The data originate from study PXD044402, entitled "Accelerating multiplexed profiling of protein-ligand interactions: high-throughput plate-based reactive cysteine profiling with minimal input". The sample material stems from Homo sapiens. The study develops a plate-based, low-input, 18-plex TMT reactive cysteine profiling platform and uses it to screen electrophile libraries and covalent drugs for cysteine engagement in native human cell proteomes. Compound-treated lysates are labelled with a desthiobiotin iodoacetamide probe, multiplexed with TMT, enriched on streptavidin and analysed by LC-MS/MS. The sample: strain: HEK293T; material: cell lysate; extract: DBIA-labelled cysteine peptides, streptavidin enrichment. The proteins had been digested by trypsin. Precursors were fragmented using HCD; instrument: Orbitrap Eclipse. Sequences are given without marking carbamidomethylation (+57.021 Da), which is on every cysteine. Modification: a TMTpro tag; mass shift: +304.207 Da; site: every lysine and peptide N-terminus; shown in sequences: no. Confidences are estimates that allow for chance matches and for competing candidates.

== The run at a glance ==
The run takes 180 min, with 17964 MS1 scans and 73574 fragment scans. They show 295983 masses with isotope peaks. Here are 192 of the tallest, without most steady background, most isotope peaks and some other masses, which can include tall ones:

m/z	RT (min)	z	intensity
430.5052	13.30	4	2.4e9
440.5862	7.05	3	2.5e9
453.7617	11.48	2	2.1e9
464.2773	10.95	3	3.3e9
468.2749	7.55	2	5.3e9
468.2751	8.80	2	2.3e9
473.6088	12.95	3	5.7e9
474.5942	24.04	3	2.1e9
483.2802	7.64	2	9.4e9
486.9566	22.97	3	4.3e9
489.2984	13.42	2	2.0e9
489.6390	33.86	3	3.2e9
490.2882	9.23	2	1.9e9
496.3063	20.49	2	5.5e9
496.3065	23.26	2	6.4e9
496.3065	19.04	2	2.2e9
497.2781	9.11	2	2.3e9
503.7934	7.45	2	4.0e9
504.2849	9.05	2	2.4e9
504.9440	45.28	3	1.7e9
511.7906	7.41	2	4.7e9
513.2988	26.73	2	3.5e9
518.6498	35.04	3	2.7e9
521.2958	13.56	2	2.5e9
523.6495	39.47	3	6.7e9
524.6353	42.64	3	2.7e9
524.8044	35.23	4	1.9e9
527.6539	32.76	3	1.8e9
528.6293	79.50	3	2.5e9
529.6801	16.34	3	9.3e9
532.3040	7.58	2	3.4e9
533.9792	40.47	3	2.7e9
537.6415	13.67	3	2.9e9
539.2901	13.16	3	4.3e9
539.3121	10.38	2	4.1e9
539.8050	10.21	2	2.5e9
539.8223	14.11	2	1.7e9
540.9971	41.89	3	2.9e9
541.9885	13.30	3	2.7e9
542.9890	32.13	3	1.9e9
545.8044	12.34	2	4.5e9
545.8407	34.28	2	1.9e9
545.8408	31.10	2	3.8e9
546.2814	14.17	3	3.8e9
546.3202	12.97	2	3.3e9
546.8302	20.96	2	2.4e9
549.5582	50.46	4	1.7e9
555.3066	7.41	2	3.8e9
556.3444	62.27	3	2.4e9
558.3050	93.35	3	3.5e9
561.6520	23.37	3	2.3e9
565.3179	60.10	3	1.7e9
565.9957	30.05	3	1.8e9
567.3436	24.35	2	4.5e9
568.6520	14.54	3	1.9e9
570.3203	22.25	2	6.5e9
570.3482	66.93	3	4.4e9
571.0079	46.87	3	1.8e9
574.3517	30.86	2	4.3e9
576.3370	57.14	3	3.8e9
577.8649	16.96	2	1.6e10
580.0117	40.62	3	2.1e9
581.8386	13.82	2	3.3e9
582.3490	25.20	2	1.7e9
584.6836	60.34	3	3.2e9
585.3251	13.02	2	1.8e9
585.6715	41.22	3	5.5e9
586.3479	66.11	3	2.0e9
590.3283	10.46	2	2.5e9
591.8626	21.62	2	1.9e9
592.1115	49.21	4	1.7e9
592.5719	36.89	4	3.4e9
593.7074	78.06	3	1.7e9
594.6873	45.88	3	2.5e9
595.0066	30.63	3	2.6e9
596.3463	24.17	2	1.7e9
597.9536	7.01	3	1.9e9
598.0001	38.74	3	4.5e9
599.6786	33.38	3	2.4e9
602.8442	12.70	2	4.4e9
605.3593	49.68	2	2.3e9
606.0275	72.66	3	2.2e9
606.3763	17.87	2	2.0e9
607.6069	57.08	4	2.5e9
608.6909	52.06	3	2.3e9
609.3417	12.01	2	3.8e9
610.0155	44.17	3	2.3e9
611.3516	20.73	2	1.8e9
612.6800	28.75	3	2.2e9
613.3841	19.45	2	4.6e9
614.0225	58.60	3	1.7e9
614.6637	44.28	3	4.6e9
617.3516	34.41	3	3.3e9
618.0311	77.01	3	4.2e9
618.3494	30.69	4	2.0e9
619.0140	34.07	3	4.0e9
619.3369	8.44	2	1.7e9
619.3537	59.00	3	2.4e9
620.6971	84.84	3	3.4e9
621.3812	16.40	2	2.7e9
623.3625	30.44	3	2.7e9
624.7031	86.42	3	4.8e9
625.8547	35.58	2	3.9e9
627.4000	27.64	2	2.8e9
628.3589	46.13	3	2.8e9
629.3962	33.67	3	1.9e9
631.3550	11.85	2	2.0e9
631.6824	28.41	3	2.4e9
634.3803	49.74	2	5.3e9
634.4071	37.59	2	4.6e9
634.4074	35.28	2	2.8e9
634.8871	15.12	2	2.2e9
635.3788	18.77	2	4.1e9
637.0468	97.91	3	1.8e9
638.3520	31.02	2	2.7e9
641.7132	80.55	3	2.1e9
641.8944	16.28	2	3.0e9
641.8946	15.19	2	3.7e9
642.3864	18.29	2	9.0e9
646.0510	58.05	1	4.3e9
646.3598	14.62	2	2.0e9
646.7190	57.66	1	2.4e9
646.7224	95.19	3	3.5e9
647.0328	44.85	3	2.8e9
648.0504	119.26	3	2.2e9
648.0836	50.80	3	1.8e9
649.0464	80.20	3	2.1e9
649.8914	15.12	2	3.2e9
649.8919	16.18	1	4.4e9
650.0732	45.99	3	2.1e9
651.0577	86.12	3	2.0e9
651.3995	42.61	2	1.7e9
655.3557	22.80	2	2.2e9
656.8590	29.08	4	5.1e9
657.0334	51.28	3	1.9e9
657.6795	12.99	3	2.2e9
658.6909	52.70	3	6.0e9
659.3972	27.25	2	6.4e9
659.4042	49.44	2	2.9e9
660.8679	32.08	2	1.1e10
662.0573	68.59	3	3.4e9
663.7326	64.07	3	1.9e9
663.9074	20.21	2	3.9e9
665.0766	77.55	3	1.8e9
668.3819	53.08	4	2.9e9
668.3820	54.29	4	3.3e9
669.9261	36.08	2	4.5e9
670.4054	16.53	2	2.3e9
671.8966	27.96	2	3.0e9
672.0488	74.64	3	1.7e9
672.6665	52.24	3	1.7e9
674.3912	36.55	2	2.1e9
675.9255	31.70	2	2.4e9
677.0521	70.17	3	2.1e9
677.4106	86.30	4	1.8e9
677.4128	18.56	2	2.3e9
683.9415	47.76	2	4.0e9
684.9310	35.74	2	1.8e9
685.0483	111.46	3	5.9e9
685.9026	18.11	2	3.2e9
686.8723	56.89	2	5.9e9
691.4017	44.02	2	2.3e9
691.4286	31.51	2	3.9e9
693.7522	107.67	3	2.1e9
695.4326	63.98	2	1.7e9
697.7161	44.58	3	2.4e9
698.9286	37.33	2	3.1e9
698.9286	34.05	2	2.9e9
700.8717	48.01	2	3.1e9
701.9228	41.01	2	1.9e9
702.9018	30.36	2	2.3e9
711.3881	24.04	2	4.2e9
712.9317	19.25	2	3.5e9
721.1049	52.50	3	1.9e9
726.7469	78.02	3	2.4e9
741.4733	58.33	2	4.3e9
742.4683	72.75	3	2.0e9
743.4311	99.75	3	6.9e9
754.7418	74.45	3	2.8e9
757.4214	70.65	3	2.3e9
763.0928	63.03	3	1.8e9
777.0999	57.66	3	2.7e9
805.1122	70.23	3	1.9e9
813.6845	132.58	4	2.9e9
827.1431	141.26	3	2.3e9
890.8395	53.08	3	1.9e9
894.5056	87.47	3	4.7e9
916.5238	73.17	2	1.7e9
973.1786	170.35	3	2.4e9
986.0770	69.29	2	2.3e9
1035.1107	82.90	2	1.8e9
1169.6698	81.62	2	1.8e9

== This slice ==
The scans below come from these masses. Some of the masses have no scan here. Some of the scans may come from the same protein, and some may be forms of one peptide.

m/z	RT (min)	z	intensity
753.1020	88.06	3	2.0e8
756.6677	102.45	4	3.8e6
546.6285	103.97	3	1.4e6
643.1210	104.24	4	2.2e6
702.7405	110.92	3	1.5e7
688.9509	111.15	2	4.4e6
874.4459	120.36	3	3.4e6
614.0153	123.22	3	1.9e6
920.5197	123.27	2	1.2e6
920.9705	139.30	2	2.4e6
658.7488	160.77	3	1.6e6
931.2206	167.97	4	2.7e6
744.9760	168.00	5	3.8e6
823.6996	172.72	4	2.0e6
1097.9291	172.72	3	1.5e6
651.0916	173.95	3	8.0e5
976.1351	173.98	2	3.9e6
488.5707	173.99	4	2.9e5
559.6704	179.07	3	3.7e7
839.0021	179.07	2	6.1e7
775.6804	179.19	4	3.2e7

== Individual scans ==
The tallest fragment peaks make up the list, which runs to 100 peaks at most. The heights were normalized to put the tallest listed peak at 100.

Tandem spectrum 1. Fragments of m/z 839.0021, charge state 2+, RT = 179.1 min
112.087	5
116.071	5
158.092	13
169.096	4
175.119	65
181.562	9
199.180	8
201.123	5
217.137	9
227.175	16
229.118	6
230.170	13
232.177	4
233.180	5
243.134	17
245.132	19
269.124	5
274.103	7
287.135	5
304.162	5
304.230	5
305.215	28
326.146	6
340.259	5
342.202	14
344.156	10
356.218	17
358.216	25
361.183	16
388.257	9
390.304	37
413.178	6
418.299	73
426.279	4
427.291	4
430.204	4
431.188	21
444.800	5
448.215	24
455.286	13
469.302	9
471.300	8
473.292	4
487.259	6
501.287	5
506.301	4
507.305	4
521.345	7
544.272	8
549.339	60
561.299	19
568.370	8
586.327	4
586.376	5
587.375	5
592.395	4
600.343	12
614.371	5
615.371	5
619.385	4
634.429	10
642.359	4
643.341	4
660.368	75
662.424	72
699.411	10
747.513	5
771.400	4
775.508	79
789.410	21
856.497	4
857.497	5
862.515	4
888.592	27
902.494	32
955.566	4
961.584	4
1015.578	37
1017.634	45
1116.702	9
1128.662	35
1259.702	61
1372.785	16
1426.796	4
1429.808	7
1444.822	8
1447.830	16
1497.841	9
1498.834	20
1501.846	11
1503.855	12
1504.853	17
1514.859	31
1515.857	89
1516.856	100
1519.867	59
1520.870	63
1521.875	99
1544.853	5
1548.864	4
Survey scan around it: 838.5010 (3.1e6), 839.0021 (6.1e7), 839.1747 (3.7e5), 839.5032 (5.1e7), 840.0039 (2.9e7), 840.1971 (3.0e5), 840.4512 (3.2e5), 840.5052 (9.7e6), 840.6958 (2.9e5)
Labelled peaks:
m/z 175.12: y1
m/z 304.16: y2
m/z 361.18: y3
m/z 448.22: y4
m/z 561.30: y5
m/z 660.37: y6
m/z 789.41: y7
m/z 902.49: y8
m/z 1015.58: y9
m/z 1128.66: y10
m/z 1259.70: y11
m/z 418.30: b1
m/z 549.34: b2
m/z 662.42: b3
m/z 775.51: b4
m/z 888.59: b5
m/z 1017.63: b6
m/z 1116.70: b7
m/z 158.09: y1-NH3
m/z 287.14: y2-NH3
m/z 344.16: y3-NH3
m/z 430.20: y4-H2O
m/z 431.19: y4-NH3
m/z 544.27: y5-NH3
m/z 642.36: y6-H2O
m/z 643.34: y6-NH3
m/z 771.40: y7-H2O
m/z 390.30: a1
m/z 521.35: a2
m/z 634.43: a3
m/z 747.51: a4
m/z 199.18: int. LL-CO
m/z 201.12: int. IS
m/z 217.14: int. ML-CO
m/z 227.18: int. LL
m/z 229.12: int. EV
m/z 243.13: int. LE
m/z 245.13: int. ML
m/z 274.10: int. SGE
m/z 340.26: int. LLL
m/z 342.20: int. LEV
m/z 356.22: int. LLE
m/z 358.22: int. MLL
m/z 455.29: int. LLEV
m/z 469.30: int. LLLE
m/z 471.30: int. MLLL
m/z 112.09: imm. R-NH3
m/z 305.22: tag ion
Putative peptide: LMLLLEVISGER [almost certain]

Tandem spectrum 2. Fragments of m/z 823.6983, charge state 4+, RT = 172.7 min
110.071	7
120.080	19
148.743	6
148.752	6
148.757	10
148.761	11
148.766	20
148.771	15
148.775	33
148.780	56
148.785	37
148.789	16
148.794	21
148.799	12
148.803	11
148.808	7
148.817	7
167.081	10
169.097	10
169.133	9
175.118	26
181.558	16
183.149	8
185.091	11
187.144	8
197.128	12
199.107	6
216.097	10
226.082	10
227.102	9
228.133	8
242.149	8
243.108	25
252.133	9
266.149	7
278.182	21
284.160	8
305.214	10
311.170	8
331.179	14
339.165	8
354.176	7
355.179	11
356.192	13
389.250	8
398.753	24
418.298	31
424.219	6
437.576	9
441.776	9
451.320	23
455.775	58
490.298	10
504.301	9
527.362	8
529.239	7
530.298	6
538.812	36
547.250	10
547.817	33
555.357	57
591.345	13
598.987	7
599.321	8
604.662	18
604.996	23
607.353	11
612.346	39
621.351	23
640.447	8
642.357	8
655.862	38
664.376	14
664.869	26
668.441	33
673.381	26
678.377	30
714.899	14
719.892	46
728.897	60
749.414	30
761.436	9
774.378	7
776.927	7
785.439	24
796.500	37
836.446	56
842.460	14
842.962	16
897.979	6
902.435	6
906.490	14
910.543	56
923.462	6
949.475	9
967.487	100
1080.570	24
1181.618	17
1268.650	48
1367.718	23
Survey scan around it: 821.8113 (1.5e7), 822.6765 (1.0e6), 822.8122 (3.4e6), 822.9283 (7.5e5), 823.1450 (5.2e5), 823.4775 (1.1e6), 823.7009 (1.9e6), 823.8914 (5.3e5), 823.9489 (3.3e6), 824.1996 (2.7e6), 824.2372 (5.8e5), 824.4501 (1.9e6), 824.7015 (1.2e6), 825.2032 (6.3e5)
Labelled peaks:
m/z 175.12: y1
m/z 389.25: y3
m/z 490.30: y4
m/z 591.35: y5
m/z 678.38: y6
m/z 749.41: y7
m/z 836.45: y8
m/z 967.49: y9
m/z 1080.57: y10
m/z 1181.62: y11
m/z 1268.65: y12
m/z 1367.72: y13
m/z 418.30: b1
m/z 555.36: b2
m/z 278.18: b2^2
m/z 668.44: b3
m/z 796.50: b4
m/z 398.75: b4^2
m/z 910.54: b5
m/z 455.78: b5^2
m/z 504.30: b6^2
m/z 547.82: b7^2
m/z 621.35: b8^2
m/z 664.87: b9^2
m/z 728.90: b10^2
m/z 785.44: b11^2
m/z 842.46: b12^2
m/z 906.49: b13^2
m/z 331.18: y6-NH3^2
m/z 949.48: y9-H2O
m/z 538.81: b7-H2O^2
m/z 612.35: b8-H2O^2
m/z 655.86: b9-H2O^2
m/z 719.89: b10-H2O^2
m/z 776.93: b11-NH3^2
m/z 897.98: b13-NH3^2
m/z 527.36: a2
m/z 640.45: a3
m/z 167.08: int. PS-H2O
m/z 185.09: int. PS
m/z 216.10: int. SQ
m/z 228.13: int. IN
m/z 242.15: int. IQ
m/z 243.11: int. QN
m/z 356.19: int. IQN
m/z 547.25: int. PSFSQ
m/z 110.07: imm. H
m/z 120.08: imm. F
m/z 305.21: tag ion
m/z 842.96: b12^2 M+1
Putative peptide: LHIQNPSFSQINQLVSTIMSASTTTLR [almost certain]

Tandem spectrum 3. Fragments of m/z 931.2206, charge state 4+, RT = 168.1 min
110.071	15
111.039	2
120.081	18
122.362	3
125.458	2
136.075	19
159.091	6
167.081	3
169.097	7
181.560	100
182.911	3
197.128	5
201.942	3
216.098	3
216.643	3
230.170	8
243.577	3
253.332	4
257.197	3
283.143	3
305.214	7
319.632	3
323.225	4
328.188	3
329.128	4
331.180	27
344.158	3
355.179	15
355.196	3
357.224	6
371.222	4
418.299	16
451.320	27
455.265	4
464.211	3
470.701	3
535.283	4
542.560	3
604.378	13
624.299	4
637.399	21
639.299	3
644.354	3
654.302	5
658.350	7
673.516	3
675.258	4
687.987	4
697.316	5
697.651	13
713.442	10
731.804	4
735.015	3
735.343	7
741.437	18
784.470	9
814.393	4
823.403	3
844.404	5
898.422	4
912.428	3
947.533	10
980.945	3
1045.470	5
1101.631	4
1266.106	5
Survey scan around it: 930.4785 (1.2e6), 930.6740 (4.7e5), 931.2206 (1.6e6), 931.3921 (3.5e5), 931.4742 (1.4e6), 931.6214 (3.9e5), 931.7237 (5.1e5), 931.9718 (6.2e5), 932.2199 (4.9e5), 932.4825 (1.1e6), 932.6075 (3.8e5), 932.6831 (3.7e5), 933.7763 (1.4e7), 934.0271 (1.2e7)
Labelled peaks:
m/z 451.32: y1
m/z 637.40: y2
m/z 784.47: y3
m/z 947.53: y4
m/z 418.30: b1
m/z 604.38: b2
m/z 741.44: b3
m/z 371.22: b3^2
m/z 455.27: b5^2
m/z 535.28: b6^2
m/z 658.35: b8^2
m/z 912.43: b12^2
m/z 980.95: b13^2
m/z 654.30: b13^3
m/z 1045.47: b14^2
m/z 697.32: b14^3
m/z 735.02: b15^3
m/z 823.40: b11-H2O^2
m/z 713.44: a3
m/z 169.10: int. PA
m/z 328.19: int. LVD
m/z 329.13: int. PAC
m/z 110.07: imm. H
m/z 120.08: imm. F
m/z 136.08: imm. Y
m/z 159.09: imm. W
m/z 305.21: tag ion
m/z 697.65: b14^3 M+1
m/z 735.34: b15^3 M+1
Putative peptide: LWHPACFVCSTCHELLVDMIYFWK via the M+1 peak [almost certain]

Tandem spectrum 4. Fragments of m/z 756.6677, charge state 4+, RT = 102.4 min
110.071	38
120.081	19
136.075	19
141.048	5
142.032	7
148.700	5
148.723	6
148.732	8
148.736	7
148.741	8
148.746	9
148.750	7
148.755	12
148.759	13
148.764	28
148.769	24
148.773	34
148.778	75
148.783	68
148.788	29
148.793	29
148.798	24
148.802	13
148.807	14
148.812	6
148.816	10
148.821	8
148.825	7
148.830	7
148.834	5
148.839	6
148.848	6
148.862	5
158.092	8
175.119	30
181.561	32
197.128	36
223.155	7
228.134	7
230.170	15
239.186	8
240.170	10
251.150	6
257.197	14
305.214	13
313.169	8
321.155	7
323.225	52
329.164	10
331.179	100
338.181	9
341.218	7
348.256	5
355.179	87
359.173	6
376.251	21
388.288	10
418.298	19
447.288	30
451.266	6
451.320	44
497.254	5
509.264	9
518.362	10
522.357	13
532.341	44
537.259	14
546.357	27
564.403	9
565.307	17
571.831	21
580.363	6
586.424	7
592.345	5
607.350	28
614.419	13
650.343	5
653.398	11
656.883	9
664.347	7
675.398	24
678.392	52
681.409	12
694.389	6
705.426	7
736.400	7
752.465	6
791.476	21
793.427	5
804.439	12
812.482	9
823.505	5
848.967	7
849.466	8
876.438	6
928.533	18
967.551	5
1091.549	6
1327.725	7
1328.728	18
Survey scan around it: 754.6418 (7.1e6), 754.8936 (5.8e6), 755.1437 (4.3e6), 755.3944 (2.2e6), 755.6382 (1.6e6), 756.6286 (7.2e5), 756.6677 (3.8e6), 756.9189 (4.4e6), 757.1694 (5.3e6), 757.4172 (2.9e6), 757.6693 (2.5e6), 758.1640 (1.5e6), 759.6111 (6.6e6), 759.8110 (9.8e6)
Labelled peaks: -
Putative peptide: not identified

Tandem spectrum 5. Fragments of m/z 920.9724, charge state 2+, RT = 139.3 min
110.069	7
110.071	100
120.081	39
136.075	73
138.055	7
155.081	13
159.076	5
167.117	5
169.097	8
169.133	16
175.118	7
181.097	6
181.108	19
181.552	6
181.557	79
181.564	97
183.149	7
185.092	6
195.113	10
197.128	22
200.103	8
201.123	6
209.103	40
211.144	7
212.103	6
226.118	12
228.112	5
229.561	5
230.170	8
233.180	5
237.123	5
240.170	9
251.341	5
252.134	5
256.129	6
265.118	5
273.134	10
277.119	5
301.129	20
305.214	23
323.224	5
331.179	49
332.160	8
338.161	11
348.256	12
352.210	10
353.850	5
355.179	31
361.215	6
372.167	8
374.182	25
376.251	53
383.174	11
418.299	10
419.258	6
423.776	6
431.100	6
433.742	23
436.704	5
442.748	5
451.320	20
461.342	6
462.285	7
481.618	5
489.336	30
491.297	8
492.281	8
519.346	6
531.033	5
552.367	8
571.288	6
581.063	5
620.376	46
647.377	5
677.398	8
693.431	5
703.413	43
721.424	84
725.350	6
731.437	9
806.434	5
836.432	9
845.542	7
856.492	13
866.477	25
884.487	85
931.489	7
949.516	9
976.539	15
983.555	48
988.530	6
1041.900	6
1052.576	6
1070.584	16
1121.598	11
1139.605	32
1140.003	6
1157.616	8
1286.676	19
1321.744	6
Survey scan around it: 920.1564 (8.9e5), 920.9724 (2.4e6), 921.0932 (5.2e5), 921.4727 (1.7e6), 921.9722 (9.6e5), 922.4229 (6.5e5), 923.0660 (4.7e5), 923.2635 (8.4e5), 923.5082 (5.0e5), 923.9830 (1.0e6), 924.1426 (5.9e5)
Labelled peaks:
m/z 237.12: y2
m/z 374.18: y3
m/z 376.25: b1
m/z 489.34: b2
m/z 620.38: b3
m/z 721.42: b4
m/z 884.49: b5
m/z 983.56: b6
m/z 1070.58: b7
m/z 1157.62: b8
m/z 703.41: b4-H2O
m/z 866.48: b5-H2O
m/z 1052.58: b7-H2O
m/z 1139.61: b8-H2O
m/z 1286.68: b9-H2O
m/z 348.26: a1
m/z 461.34: a2
m/z 693.43: a4
m/z 856.49: a5
m/z 181.11: int. HA-CO
m/z 209.10: int. HA
m/z 265.12: int. TY
m/z 273.13: int. YH-CO
m/z 301.13: int. YH
m/z 372.17: int. YHA
m/z 110.07: imm. H
m/z 120.08: imm. F
m/z 136.08: imm. Y
m/z 305.21: tag ion
Putative peptide: AIMTYVSSFYHAF [almost certain]

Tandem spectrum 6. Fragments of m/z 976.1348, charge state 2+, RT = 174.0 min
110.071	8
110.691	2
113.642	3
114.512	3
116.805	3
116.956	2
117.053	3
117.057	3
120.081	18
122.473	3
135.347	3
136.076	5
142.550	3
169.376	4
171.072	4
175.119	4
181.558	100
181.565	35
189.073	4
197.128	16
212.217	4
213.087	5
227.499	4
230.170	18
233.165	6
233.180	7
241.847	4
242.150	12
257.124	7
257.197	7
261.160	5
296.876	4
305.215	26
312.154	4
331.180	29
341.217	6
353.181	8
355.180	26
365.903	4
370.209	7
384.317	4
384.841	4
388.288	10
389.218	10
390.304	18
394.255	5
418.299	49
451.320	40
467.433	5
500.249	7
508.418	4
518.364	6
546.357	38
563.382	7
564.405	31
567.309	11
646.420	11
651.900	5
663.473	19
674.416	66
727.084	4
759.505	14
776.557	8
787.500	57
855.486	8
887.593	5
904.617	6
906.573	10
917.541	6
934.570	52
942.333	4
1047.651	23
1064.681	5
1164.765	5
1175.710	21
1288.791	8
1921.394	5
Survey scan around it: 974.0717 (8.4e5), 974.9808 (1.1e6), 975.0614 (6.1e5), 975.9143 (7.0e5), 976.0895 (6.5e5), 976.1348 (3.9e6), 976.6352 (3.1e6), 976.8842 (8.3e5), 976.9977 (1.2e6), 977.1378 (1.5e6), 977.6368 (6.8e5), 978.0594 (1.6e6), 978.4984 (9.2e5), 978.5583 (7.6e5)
Labelled peaks:
m/z 451.32: y1
m/z 564.41: y2
m/z 663.47: y3
m/z 776.56: y4
m/z 904.62: y5
m/z 1164.77: y7
m/z 418.30: b1
m/z 546.36: b2
m/z 674.42: b3
m/z 787.50: b4
m/z 934.57: b5
m/z 1047.65: b6
m/z 1175.71: b7
m/z 1288.79: b8
m/z 887.59: y5-NH3
m/z 917.54: b5-NH3
m/z 390.30: a1
m/z 518.36: a2
m/z 646.42: a3
m/z 759.51: a4
m/z 906.57: a5
m/z 233.17: int. LF-CO
m/z 242.15: int. QL
m/z 257.12: int. QQ
m/z 261.16: int. LF
m/z 341.22: int. QLV
m/z 370.21: int. QQL
m/z 389.22: int. QLF
m/z 120.08: imm. F
m/z 305.22: tag ion
Putative peptide: LQQLFIQLVLK [almost certain]

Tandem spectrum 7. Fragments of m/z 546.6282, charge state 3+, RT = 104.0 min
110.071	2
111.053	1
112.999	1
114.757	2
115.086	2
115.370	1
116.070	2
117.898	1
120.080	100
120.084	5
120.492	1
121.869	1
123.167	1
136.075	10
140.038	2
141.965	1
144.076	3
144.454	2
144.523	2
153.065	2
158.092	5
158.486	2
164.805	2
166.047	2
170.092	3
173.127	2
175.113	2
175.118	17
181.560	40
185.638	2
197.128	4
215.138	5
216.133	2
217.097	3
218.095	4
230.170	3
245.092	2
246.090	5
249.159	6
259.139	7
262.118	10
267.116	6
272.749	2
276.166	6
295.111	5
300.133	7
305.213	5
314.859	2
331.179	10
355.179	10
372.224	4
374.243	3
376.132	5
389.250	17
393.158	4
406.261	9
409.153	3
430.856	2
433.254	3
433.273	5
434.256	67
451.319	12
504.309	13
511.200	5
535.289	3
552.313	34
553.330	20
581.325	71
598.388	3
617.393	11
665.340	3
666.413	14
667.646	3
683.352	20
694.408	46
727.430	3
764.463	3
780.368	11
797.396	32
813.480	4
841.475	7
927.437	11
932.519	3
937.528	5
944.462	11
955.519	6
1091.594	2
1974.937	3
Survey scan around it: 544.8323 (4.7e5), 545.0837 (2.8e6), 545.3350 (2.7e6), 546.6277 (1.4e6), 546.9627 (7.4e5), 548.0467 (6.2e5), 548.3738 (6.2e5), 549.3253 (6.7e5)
Labelled peaks:
m/z 175.12: y1
m/z 276.17: y2
m/z 389.25: y3
m/z 552.31: y4
m/z 683.35: y5
m/z 797.40: y6
m/z 944.46: y7
m/z 434.26: b1
m/z 581.33: b2
m/z 694.41: b3
m/z 841.48: b4
m/z 955.52: b5
m/z 158.09: y1-NH3
m/z 259.14: y2-NH3
m/z 372.22: y3-NH3
m/z 535.29: y4-NH3
m/z 665.34: y5-H2O
m/z 780.37: y6-NH3
m/z 927.44: y7-NH3
m/z 406.26: a1
m/z 553.33: a2
m/z 666.41: a3
m/z 813.48: a4
m/z 197.13: int. LT-H2O
m/z 215.14: int. LT
m/z 218.10: int. NM-CO
m/z 246.09: int. NM
m/z 262.12: int. FN
m/z 267.12: int. MY-CO
m/z 295.11: int. MY
m/z 393.16: int. FNM
m/z 409.15: int. NMY
m/z 120.08: imm. F
m/z 136.08: imm. Y
m/z 305.21: tag ion
Putative peptide: EFLFNMYLTR [almost certain]

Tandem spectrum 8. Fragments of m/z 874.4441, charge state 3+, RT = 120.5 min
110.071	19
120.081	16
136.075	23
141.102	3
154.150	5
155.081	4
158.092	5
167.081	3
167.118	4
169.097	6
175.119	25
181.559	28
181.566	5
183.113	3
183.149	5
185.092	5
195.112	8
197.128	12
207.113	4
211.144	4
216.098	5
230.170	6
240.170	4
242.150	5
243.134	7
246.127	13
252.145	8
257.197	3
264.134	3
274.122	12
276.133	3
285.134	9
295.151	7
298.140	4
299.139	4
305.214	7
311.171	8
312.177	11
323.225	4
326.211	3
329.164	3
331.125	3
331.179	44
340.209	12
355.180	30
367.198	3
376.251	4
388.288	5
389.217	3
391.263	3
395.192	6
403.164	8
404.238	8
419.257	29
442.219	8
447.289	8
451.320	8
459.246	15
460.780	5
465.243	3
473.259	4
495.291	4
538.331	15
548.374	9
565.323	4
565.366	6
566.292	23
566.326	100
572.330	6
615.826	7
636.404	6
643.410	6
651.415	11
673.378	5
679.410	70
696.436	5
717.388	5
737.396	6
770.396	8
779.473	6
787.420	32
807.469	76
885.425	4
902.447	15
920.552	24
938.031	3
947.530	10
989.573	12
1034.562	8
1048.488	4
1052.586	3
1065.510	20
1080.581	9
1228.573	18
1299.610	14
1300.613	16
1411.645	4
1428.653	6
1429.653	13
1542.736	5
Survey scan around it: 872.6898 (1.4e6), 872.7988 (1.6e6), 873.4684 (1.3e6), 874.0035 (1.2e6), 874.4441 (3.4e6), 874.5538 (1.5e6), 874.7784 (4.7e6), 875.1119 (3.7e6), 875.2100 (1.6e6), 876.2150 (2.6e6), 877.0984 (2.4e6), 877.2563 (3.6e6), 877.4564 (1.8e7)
Labelled peaks:
m/z 175.12: y1
m/z 312.18: y2
m/z 459.25: y3
m/z 572.33: y4
m/z 673.38: y5
m/z 787.42: y6
m/z 902.45: y7
m/z 1065.51: y8
m/z 1228.57: y9
m/z 1299.61: y10
m/z 1428.65: y11
m/z 419.26: b1
m/z 566.33: b2
m/z 679.41: b3
m/z 807.47: b4
m/z 920.55: b5
m/z 1080.58: b6
m/z 158.09: y1-NH3
m/z 295.15: y2-NH3
m/z 442.22: y3-NH3
m/z 770.40: y6-NH3
m/z 885.43: y7-NH3
m/z 1048.49: y8-NH3
m/z 391.26: a1
m/z 538.33: a2
m/z 651.42: a3
m/z 779.47: a4
m/z 1052.59: a6
m/z 216.10: int. NT
m/z 242.15: int. IQ
m/z 243.13: int. LE
m/z 246.13: int. LC-CO
m/z 274.12: int. LC
m/z 285.13: int. FH
m/z 331.13: int. DNT
m/z 389.22: int. FIQ
m/z 403.16: int. CLE
m/z 110.07: imm. H
m/z 120.08: imm. F
m/z 136.08: imm. Y
m/z 305.21: tag ion
m/z 1300.61: y10 M+1
Putative peptide: NFIQLCLEAYYDNTIFHR [almost certain]

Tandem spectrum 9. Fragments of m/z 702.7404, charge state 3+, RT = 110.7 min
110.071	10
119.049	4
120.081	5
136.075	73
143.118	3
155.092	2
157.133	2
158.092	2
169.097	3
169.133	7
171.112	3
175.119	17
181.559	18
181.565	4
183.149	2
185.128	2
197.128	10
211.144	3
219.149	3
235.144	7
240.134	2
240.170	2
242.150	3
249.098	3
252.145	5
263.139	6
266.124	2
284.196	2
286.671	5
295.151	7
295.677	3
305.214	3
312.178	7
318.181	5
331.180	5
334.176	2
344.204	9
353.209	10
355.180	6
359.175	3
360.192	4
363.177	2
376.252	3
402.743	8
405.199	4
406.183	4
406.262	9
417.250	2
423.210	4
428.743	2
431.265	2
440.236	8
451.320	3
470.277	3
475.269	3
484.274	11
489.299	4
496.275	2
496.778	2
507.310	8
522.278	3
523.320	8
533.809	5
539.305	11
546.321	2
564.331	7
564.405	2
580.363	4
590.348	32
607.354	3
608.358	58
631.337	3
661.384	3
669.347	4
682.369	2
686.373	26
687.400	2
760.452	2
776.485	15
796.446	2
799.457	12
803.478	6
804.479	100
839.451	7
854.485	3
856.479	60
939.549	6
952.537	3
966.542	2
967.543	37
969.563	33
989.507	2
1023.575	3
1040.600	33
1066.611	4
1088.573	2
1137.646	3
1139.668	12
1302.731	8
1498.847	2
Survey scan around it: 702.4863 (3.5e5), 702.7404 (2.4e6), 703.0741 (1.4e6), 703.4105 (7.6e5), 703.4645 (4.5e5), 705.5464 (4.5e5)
Labelled peaks:
m/z 175.12: y1
m/z 312.18: y2
m/z 440.24: y3
m/z 539.31: y4
m/z 686.37: y5
m/z 799.46: y6
m/z 856.48: y7
m/z 428.74: y7^2
m/z 969.56: y8
m/z 1040.60: y9
m/z 1139.67: y10
m/z 1302.73: y11
m/z 1498.85: y13
m/z 406.26: b1
m/z 507.31: b2
m/z 608.36: b3
m/z 804.48: b5
m/z 967.54: b6
m/z 1066.61: b7
m/z 1137.65: b8
m/z 966.54: b15^2
m/z 158.09: y1-NH3
m/z 295.15: y2-NH3
m/z 423.21: y3-NH3
m/z 522.28: y4-NH3
m/z 669.35: y5-NH3
m/z 839.45: y7-NH3
m/z 952.54: y8-NH3
m/z 1023.58: y9-NH3
m/z 489.30: b2-H2O
m/z 590.35: b3-H2O
m/z 687.40: b4-H2O
m/z 580.36: a3
m/z 776.49: a5
m/z 939.55: a6
m/z 143.12: int. VA-CO
m/z 157.13: int. AL-CO
m/z 169.13: int. PV-CO
m/z 171.11: int. VA
m/z 185.13: int. AL
m/z 197.13: int. PV
m/z 235.14: int. VY-CO
m/z 242.15: int. ALG
m/z 263.14: int. VY
m/z 266.12: int. QH
m/z 284.20: int. VAL
m/z 318.18: int. GIF
m/z 334.18: int. YVA
m/z 360.19: int. PVY
m/z 417.25: int. GIFV
m/z 431.27: int. LGIF
m/z 110.07: imm. H
m/z 120.08: imm. F
m/z 136.08: imm. Y
m/z 305.21: tag ion
Putative peptide: TTTPVYVALGIFVQHR [almost certain]

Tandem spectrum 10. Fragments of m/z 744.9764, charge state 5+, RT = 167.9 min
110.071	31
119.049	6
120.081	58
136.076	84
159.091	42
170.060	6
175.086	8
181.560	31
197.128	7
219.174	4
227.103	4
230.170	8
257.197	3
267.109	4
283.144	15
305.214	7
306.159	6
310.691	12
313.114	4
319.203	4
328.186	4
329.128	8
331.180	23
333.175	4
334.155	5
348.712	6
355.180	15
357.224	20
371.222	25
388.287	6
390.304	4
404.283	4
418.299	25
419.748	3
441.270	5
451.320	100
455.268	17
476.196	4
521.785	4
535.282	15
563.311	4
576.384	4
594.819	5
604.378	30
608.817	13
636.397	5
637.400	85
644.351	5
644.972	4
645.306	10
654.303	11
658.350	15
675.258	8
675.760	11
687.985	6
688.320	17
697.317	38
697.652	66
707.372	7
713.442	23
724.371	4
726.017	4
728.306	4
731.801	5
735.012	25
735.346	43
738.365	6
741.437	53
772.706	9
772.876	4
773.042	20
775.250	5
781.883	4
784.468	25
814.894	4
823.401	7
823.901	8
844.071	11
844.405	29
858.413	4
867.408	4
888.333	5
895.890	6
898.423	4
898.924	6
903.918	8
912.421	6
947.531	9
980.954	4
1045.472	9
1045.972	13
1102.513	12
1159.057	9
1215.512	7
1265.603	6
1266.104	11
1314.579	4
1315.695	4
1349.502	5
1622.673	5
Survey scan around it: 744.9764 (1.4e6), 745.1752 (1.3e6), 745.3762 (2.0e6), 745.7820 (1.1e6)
Labelled peaks:
m/z 451.32: y1
m/z 637.40: y2
m/z 319.20: y2^2
m/z 784.47: y3
m/z 947.53: y4
m/z 418.30: b1
m/z 604.38: b2
m/z 741.44: b3
m/z 371.22: b3^2
m/z 419.75: b4^2
m/z 455.27: b5^2
m/z 535.28: b6^2
m/z 608.82: b7^2
m/z 1315.70: b8
m/z 658.35: b8^2
m/z 738.37: b9^2
m/z 781.88: b10^2
m/z 912.42: b12^2
m/z 980.95: b13^2
m/z 654.30: b13^3
m/z 1045.47: b14^2
m/z 697.32: b14^3
m/z 735.01: b15^3
m/z 772.71: b16^3
m/z 1265.60: b18^2
m/z 844.07: b18^3
m/z 310.69: y2-NH3^2
m/z 772.88: b10-H2O^2
m/z 823.40: b11-H2O^2
m/z 390.30: a1
m/z 576.38: a2
m/z 713.44: a3
m/z 267.11: int. HE
m/z 306.16: int. FW-CO
m/z 328.19: int. LVD
m/z 329.13: int. PAC
m/z 334.16: int. FW
m/z 441.27: int. LLVD
m/z 476.20: int. PACF
m/z 110.07: imm. H
m/z 120.08: imm. F
m/z 136.08: imm. Y
m/z 159.09: imm. W
m/z 305.21: tag ion
m/z 697.65: b14^3 M+1
m/z 735.35: b15^3 M+1
m/z 773.04: b16^3 M+1
m/z 823.90: b11-H2O^2 M+1
m/z 844.41: b18^3 M+1
m/z 1045.97: b14^2 M+1
m/z 1266.10: b18^2 M+1
Putative peptide: LWHPACFVCSTCHELLVDMIYFWK [almost certain]

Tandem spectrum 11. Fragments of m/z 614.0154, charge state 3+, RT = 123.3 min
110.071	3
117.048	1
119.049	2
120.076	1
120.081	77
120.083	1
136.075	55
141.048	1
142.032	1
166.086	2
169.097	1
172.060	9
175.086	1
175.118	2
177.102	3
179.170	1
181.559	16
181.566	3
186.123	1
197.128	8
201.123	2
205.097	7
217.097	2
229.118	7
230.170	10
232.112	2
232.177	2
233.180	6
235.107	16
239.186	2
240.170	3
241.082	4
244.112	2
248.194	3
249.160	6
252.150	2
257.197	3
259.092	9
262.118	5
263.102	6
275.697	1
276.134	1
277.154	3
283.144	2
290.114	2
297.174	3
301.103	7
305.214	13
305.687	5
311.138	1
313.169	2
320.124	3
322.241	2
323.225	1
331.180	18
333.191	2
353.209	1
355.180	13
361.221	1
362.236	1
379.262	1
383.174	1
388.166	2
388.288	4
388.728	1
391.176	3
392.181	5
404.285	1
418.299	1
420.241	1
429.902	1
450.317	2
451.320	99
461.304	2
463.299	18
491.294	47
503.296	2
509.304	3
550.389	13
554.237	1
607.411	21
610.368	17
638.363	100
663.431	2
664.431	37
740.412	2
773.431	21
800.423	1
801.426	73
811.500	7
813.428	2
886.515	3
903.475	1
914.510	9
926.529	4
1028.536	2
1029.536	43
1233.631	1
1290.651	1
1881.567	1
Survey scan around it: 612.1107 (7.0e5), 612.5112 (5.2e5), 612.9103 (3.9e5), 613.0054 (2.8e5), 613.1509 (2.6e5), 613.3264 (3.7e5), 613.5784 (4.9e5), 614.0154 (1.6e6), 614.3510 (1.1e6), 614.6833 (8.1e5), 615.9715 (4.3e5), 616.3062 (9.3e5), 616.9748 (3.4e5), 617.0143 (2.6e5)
Labelled peaks:
m/z 451.32: y1
m/z 550.39: y2
m/z 275.70: y2^2
m/z 607.41: y3
m/z 664.43: y4
m/z 811.50: y5
m/z 926.53: y6
m/z 491.29: b1
m/z 638.36: b2
m/z 801.43: b3
m/z 914.51: b4
m/z 1029.54: b5
m/z 1233.63: b7
m/z 1290.65: b8
m/z 463.30: a1
m/z 610.37: a2
m/z 773.43: a3
m/z 886.52: a4
m/z 177.10: int. FG-CO
m/z 201.12: int. ID-CO
m/z 205.10: int. FG
m/z 229.12: int. ID
m/z 235.11: int. DF-CO
m/z 249.16: int. YI-CO
m/z 262.12: int. FGG
m/z 263.10: int. DF
m/z 277.15: int. YI
m/z 283.14: int. FY-CO
m/z 311.14: int. FY
m/z 320.12: int. DFG
m/z 392.18: int. YID
m/z 120.08: imm. F
m/z 136.08: imm. Y
m/z 305.21: tag ion
Putative peptide: WFYIDFGGVK [almost certain]

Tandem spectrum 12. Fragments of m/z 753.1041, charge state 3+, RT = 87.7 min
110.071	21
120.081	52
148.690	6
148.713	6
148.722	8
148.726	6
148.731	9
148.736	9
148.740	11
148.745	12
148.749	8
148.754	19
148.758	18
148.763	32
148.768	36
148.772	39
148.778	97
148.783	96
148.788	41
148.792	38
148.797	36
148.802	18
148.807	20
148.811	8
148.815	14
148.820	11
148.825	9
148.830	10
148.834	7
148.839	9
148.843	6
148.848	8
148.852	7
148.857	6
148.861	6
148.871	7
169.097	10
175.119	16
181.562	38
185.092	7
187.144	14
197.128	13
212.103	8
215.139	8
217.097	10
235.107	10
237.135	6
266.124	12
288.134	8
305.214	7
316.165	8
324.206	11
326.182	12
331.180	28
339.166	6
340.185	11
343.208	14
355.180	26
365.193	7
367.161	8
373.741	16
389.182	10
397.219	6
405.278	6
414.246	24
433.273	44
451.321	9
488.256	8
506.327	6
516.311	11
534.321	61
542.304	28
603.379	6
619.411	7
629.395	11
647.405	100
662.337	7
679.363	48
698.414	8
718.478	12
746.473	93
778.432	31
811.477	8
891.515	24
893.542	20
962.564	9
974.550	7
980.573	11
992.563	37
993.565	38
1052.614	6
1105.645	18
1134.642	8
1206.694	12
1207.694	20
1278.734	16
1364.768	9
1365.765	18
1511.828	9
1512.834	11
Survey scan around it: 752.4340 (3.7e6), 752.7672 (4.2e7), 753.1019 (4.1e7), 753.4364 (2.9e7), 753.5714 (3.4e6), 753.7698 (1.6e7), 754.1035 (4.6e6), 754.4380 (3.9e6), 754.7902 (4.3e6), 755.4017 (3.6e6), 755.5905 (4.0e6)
Labelled peaks:
m/z 175.12: y1
m/z 343.21: y3
m/z 414.25: y4
m/z 542.30: y5
m/z 679.36: y6
m/z 340.19: y6^2
m/z 778.43: y7
m/z 891.52: y8
m/z 992.56: y9
m/z 1105.65: y10
m/z 1206.69: y11
m/z 1364.77: y13
m/z 1511.83: y14
m/z 433.27: b1
m/z 534.32: b2
m/z 647.41: b3
m/z 746.47: b4
m/z 893.54: b5
m/z 980.57: b6
m/z 326.18: y3-NH3
m/z 397.22: y4-NH3
m/z 662.34: y6-NH3
m/z 974.55: y9-H2O
m/z 516.31: b2-H2O
m/z 629.40: b3-H2O
m/z 962.56: b6-H2O
m/z 1134.64: b8-H2O
m/z 405.28: a1
m/z 506.33: a2
m/z 619.41: a3
m/z 718.48: a4
m/z 169.10: int. AP
m/z 187.14: int. TL-CO
m/z 197.13: int. TL-H2O
m/z 215.14: int. TL
m/z 217.10: int. FS-H2O
m/z 235.11: int. FS
m/z 237.14: int. VH
m/z 266.12: int. HQ
m/z 365.19: int. VHQ
m/z 110.07: imm. H
m/z 120.08: imm. F
m/z 305.21: tag ion
m/z 993.57: y9 M+1
m/z 1512.83: y14 M+1
Putative peptide: QTLVFSATLTLVHQAPAR [almost certain]

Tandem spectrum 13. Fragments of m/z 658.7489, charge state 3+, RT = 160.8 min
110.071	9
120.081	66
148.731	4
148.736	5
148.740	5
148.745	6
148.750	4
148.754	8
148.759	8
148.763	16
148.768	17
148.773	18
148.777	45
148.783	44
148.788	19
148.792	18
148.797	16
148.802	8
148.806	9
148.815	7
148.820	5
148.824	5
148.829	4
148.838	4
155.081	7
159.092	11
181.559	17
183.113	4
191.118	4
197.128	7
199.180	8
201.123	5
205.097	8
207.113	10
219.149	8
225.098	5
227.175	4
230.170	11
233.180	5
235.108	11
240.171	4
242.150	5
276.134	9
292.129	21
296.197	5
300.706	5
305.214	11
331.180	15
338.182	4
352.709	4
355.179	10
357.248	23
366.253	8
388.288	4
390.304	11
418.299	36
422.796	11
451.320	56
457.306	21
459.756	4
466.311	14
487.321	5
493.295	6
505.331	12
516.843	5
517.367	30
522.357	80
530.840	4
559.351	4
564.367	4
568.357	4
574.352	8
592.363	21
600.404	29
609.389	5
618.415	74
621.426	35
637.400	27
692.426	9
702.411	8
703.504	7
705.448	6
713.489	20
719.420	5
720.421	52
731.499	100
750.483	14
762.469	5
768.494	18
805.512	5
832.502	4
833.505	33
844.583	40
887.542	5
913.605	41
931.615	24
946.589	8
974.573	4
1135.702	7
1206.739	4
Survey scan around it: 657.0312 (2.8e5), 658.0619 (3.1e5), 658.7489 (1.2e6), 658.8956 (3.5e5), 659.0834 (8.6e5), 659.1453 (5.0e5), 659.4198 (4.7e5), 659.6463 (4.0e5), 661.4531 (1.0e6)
Labelled peaks:
m/z 451.32: y1
m/z 522.36: y2
m/z 621.43: y3
m/z 768.49: y4
m/z 418.30: b1
m/z 517.37: b2
m/z 618.42: b3
m/z 731.50: b4
m/z 844.58: b5
m/z 931.62: b6
m/z 1135.70: b8
m/z 1206.74: b9
m/z 505.33: y2-NH3
m/z 750.48: y4-H2O
m/z 600.40: b3-H2O
m/z 713.49: b4-H2O
m/z 913.61: b6-H2O
m/z 390.30: a1
m/z 703.50: a4
m/z 183.11: int. VT-H2O
m/z 199.18: int. LI-CO
m/z 201.12: int. VT
m/z 205.10: int. FG
m/z 207.11: int. SF-CO
m/z 227.18: int. LI
m/z 235.11: int. SF
m/z 276.13: int. FGA
m/z 292.13: int. SFG
m/z 120.08: imm. F
m/z 305.21: tag ion
Putative peptide: IVTLISFGAFVAK [almost certain]

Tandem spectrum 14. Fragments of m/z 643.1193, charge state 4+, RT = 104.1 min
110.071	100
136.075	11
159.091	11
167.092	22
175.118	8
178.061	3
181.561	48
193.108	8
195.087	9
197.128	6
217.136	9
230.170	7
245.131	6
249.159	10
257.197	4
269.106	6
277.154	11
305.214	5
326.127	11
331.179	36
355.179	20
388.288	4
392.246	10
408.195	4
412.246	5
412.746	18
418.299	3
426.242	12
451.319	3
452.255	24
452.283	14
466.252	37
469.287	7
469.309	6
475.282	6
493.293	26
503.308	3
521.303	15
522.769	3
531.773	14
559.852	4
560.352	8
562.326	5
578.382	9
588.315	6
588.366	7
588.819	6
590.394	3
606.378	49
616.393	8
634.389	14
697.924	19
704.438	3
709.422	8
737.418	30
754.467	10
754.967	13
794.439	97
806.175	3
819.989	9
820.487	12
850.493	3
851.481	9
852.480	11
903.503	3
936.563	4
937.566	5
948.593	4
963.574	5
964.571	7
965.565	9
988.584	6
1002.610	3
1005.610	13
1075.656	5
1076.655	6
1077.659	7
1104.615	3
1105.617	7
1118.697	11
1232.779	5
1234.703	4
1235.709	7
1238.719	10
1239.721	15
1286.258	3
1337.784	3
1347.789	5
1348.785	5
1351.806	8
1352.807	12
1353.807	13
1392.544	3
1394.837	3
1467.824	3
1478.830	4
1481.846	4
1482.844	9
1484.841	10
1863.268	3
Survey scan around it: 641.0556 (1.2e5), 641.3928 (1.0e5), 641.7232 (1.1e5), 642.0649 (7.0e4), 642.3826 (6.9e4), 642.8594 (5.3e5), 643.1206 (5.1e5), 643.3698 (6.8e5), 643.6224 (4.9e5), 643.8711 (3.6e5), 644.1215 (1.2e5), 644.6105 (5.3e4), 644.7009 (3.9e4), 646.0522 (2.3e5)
Labelled peaks:
m/z 175.12: y1
m/z 948.59: y5
m/z 1005.61: y6
m/z 503.31: y6^2
m/z 1118.70: y7
m/z 559.85: y7^2
m/z 616.39: y8^2
m/z 1394.84: y9
m/z 697.92: y9^2
m/z 754.47: y10^2
m/z 819.99: y11^2
m/z 392.25: b1
m/z 493.29: b2
m/z 606.38: b3
m/z 737.42: b4
m/z 794.44: b5
m/z 466.25: b6^2
m/z 531.77: b7^2
m/z 588.32: b8^2
m/z 590.39: y2-NH3
m/z 704.44: y3-NH3
m/z 988.58: y6-NH3
m/z 475.28: b2-H2O
m/z 588.37: b3-H2O
m/z 522.77: b7-H2O^2
m/z 578.38: a3
m/z 709.42: a4
m/z 167.09: int. GH-CO
m/z 195.09: int. GH
m/z 217.14: int. LM-CO
m/z 245.13: int. LM
m/z 249.16: int. LY-CO
m/z 269.11: int. HM
m/z 277.15: int. LY
m/z 326.13: int. MGH
m/z 408.20: int. MLY
m/z 110.07: imm. H
m/z 136.08: imm. Y
m/z 305.21: tag ion
m/z 588.82: b8^2 M+1
m/z 754.97: y10^2 M+1
m/z 820.49: y11^2 M+1
Putative peptide: STLMGHMLYLLGNINKR [almost certain]

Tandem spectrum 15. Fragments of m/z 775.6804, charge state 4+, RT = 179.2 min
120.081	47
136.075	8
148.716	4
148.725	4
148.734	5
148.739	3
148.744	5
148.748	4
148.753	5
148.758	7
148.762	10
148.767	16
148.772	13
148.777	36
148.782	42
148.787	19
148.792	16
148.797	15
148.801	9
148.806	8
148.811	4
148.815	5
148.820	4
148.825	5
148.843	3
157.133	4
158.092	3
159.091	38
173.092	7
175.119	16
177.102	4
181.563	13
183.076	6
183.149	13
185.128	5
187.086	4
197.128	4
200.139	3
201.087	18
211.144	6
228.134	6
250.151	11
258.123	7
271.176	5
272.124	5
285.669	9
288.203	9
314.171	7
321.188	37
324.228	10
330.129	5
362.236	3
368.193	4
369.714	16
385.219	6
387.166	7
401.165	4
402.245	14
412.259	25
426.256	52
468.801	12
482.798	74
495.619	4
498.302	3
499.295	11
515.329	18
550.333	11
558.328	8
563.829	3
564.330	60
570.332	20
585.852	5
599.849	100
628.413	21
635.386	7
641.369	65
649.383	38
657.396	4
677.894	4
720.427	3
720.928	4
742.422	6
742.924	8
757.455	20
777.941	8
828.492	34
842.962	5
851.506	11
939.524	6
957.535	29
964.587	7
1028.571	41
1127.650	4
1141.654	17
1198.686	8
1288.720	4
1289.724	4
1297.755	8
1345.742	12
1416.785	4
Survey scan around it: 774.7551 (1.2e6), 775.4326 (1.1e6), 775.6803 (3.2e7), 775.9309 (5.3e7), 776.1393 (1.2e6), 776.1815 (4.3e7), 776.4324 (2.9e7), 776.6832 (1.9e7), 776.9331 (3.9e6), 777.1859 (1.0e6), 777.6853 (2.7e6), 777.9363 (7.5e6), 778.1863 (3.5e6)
Labelled peaks:
m/z 175.12: y1
m/z 288.20: y2
m/z 402.25: y3
m/z 515.33: y4
m/z 628.41: y5
m/z 757.46: y6
m/z 828.49: y7
m/z 957.54: y8
m/z 1028.57: y9
m/z 1141.65: y10
m/z 1288.72: y11
m/z 1345.74: y12
m/z 1416.79: y13
m/z 362.24: b1
m/z 499.30: b2
m/z 250.15: b2^2
m/z 570.33: b3
m/z 285.67: b3^2
m/z 641.37: b4
m/z 321.19: b4^2
m/z 369.71: b5^2
m/z 851.51: b6
m/z 426.26: b6^2
m/z 964.59: b7
m/z 482.80: b7^2
m/z 1127.65: b8
m/z 564.33: b8^2
m/z 1198.69: b9
m/z 599.85: b9^2
m/z 1297.76: b10
m/z 649.38: b10^2
m/z 742.42: b11^2
m/z 777.94: b12^2
m/z 158.09: y1-NH3
m/z 271.18: y2-NH3
m/z 385.22: y3-NH3
m/z 498.30: y4-NH3
m/z 939.52: y8-H2O
m/z 157.13: int. LA-CO
m/z 173.09: int. AE-CO
m/z 183.08: int. AE-H2O
m/z 183.15: int. PI-CO
m/z 185.13: int. LA
m/z 200.14: int. LN-CO
m/z 201.09: int. AE
m/z 211.14: int. PI
m/z 228.13: int. LN
m/z 258.12: int. WA
m/z 272.12: int. AEA
m/z 314.17: int. LAE
m/z 324.23: int. PIL
m/z 330.13: int. EAE
m/z 387.17: int. WAE
m/z 401.17: int. AEAE
m/z 558.33: int. PILYA
m/z 657.40: int. PILYAV
m/z 120.08: imm. F
m/z 136.08: imm. Y
m/z 159.09: imm. W
m/z 742.92: b11^2 M+1
m/z 1289.72: y11 M+1
Putative peptide: GHAAPILYAVWAEAGFLAEAELLNLR [almost certain]

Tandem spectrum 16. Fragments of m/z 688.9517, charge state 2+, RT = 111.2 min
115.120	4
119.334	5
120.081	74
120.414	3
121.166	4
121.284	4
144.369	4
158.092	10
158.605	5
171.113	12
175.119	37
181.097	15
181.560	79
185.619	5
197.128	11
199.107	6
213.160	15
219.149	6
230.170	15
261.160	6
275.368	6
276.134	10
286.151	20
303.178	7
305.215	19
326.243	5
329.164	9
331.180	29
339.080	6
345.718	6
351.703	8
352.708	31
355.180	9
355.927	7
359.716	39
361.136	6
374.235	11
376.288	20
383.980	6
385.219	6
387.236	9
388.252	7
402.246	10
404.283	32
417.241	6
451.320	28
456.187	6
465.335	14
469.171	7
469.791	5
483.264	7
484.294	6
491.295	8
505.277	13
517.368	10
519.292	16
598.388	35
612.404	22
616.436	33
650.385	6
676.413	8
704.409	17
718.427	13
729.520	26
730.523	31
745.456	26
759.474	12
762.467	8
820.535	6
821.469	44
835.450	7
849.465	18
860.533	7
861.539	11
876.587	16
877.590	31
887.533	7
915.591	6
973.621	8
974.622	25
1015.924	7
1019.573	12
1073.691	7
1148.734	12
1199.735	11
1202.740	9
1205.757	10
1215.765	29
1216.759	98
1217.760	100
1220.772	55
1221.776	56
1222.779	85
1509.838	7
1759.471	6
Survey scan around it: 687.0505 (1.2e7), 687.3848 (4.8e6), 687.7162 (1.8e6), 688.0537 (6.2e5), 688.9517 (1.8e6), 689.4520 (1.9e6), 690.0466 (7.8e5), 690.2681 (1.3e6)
Labelled peaks:
m/z 175.12: y1
m/z 303.18: y2
m/z 402.25: y3
m/z 860.53: y7
m/z 973.62: y8
m/z 404.28: b1
m/z 517.37: b2
m/z 616.44: b3
m/z 729.52: b4
m/z 876.59: b5
m/z 158.09: y1-NH3
m/z 286.15: y2-NH3
m/z 385.22: y3-NH3
m/z 376.29: a1
m/z 120.08: imm. F
m/z 305.22: tag ion
Putative peptide: VLVLFVVQR [almost certain]

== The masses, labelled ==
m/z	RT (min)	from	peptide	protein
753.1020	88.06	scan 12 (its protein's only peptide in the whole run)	QTLVFSATLTLVHQAPAR	DDX24 (rests on one peptide)
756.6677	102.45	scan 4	not assigned	-
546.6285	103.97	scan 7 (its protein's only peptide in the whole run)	EFLFNMYLTR	HOXA9 (or a close relative) (rests on one peptide)
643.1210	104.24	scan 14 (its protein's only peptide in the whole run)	STLMGHMLYLLGNINKR	HBS1L (rests on one peptide)
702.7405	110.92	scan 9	TTTPVYVALGIFVQHR	PRKAG1
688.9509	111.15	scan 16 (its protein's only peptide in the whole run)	VLVLFVVQR	RC3H1 (or a close relative) (rests on one peptide)
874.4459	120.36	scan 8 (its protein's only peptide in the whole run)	NFIQLCLEAYYDNTIFHR	CWC27 (rests on one peptide)
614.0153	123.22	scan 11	WFYIDFGGVK	SLC25A13
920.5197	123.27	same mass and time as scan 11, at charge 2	WFYIDFGGVK	SLC25A13
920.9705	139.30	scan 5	AIMTYVSSFYHAF	ACTN1 (or a close relative)
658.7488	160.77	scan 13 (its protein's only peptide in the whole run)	IVTLISFGAFVAK	MCL1 (rests on one peptide)
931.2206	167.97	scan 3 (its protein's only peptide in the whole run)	LWHPACFVCSTCHELLVDMIYFWK via the M+1 peak	TES (rests on one peptide)
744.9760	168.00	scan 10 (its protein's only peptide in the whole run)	LWHPACFVCSTCHELLVDMIYFWK	TES (rests on one peptide)
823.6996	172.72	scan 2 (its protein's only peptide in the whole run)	LHIQNPSFSQINQLVSTIMSASTTTLR	TUBG2 (or a close relative) (rests on one peptide)
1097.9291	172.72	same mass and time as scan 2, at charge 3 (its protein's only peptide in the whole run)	LHIQNPSFSQINQLVSTIMSASTTTLR	TUBG2 (or a close relative) (rests on one peptide)
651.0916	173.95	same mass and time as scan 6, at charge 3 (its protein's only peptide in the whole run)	LQQLFIQLVLK	MYO1D (rests on one peptide)
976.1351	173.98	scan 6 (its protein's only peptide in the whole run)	LQQLFIQLVLK	MYO1D (rests on one peptide)
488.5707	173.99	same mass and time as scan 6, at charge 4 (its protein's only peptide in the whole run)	LQQLFIQLVLK	MYO1D (rests on one peptide)
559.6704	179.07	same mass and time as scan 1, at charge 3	LMLLLEVISGER	ACTN1 (or a close relative)
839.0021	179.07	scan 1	LMLLLEVISGER	ACTN1 (or a close relative)
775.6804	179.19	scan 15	GHAAPILYAVWAEAGFLAEAELLNLR	TKT

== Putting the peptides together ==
- Scans 1 and 5: 2 peptides of Alpha-actinin-1 (ACTN1, P12814). These scans cover residues 65-76 and 237-249 of its 892 residues. Each could also come from a close relative.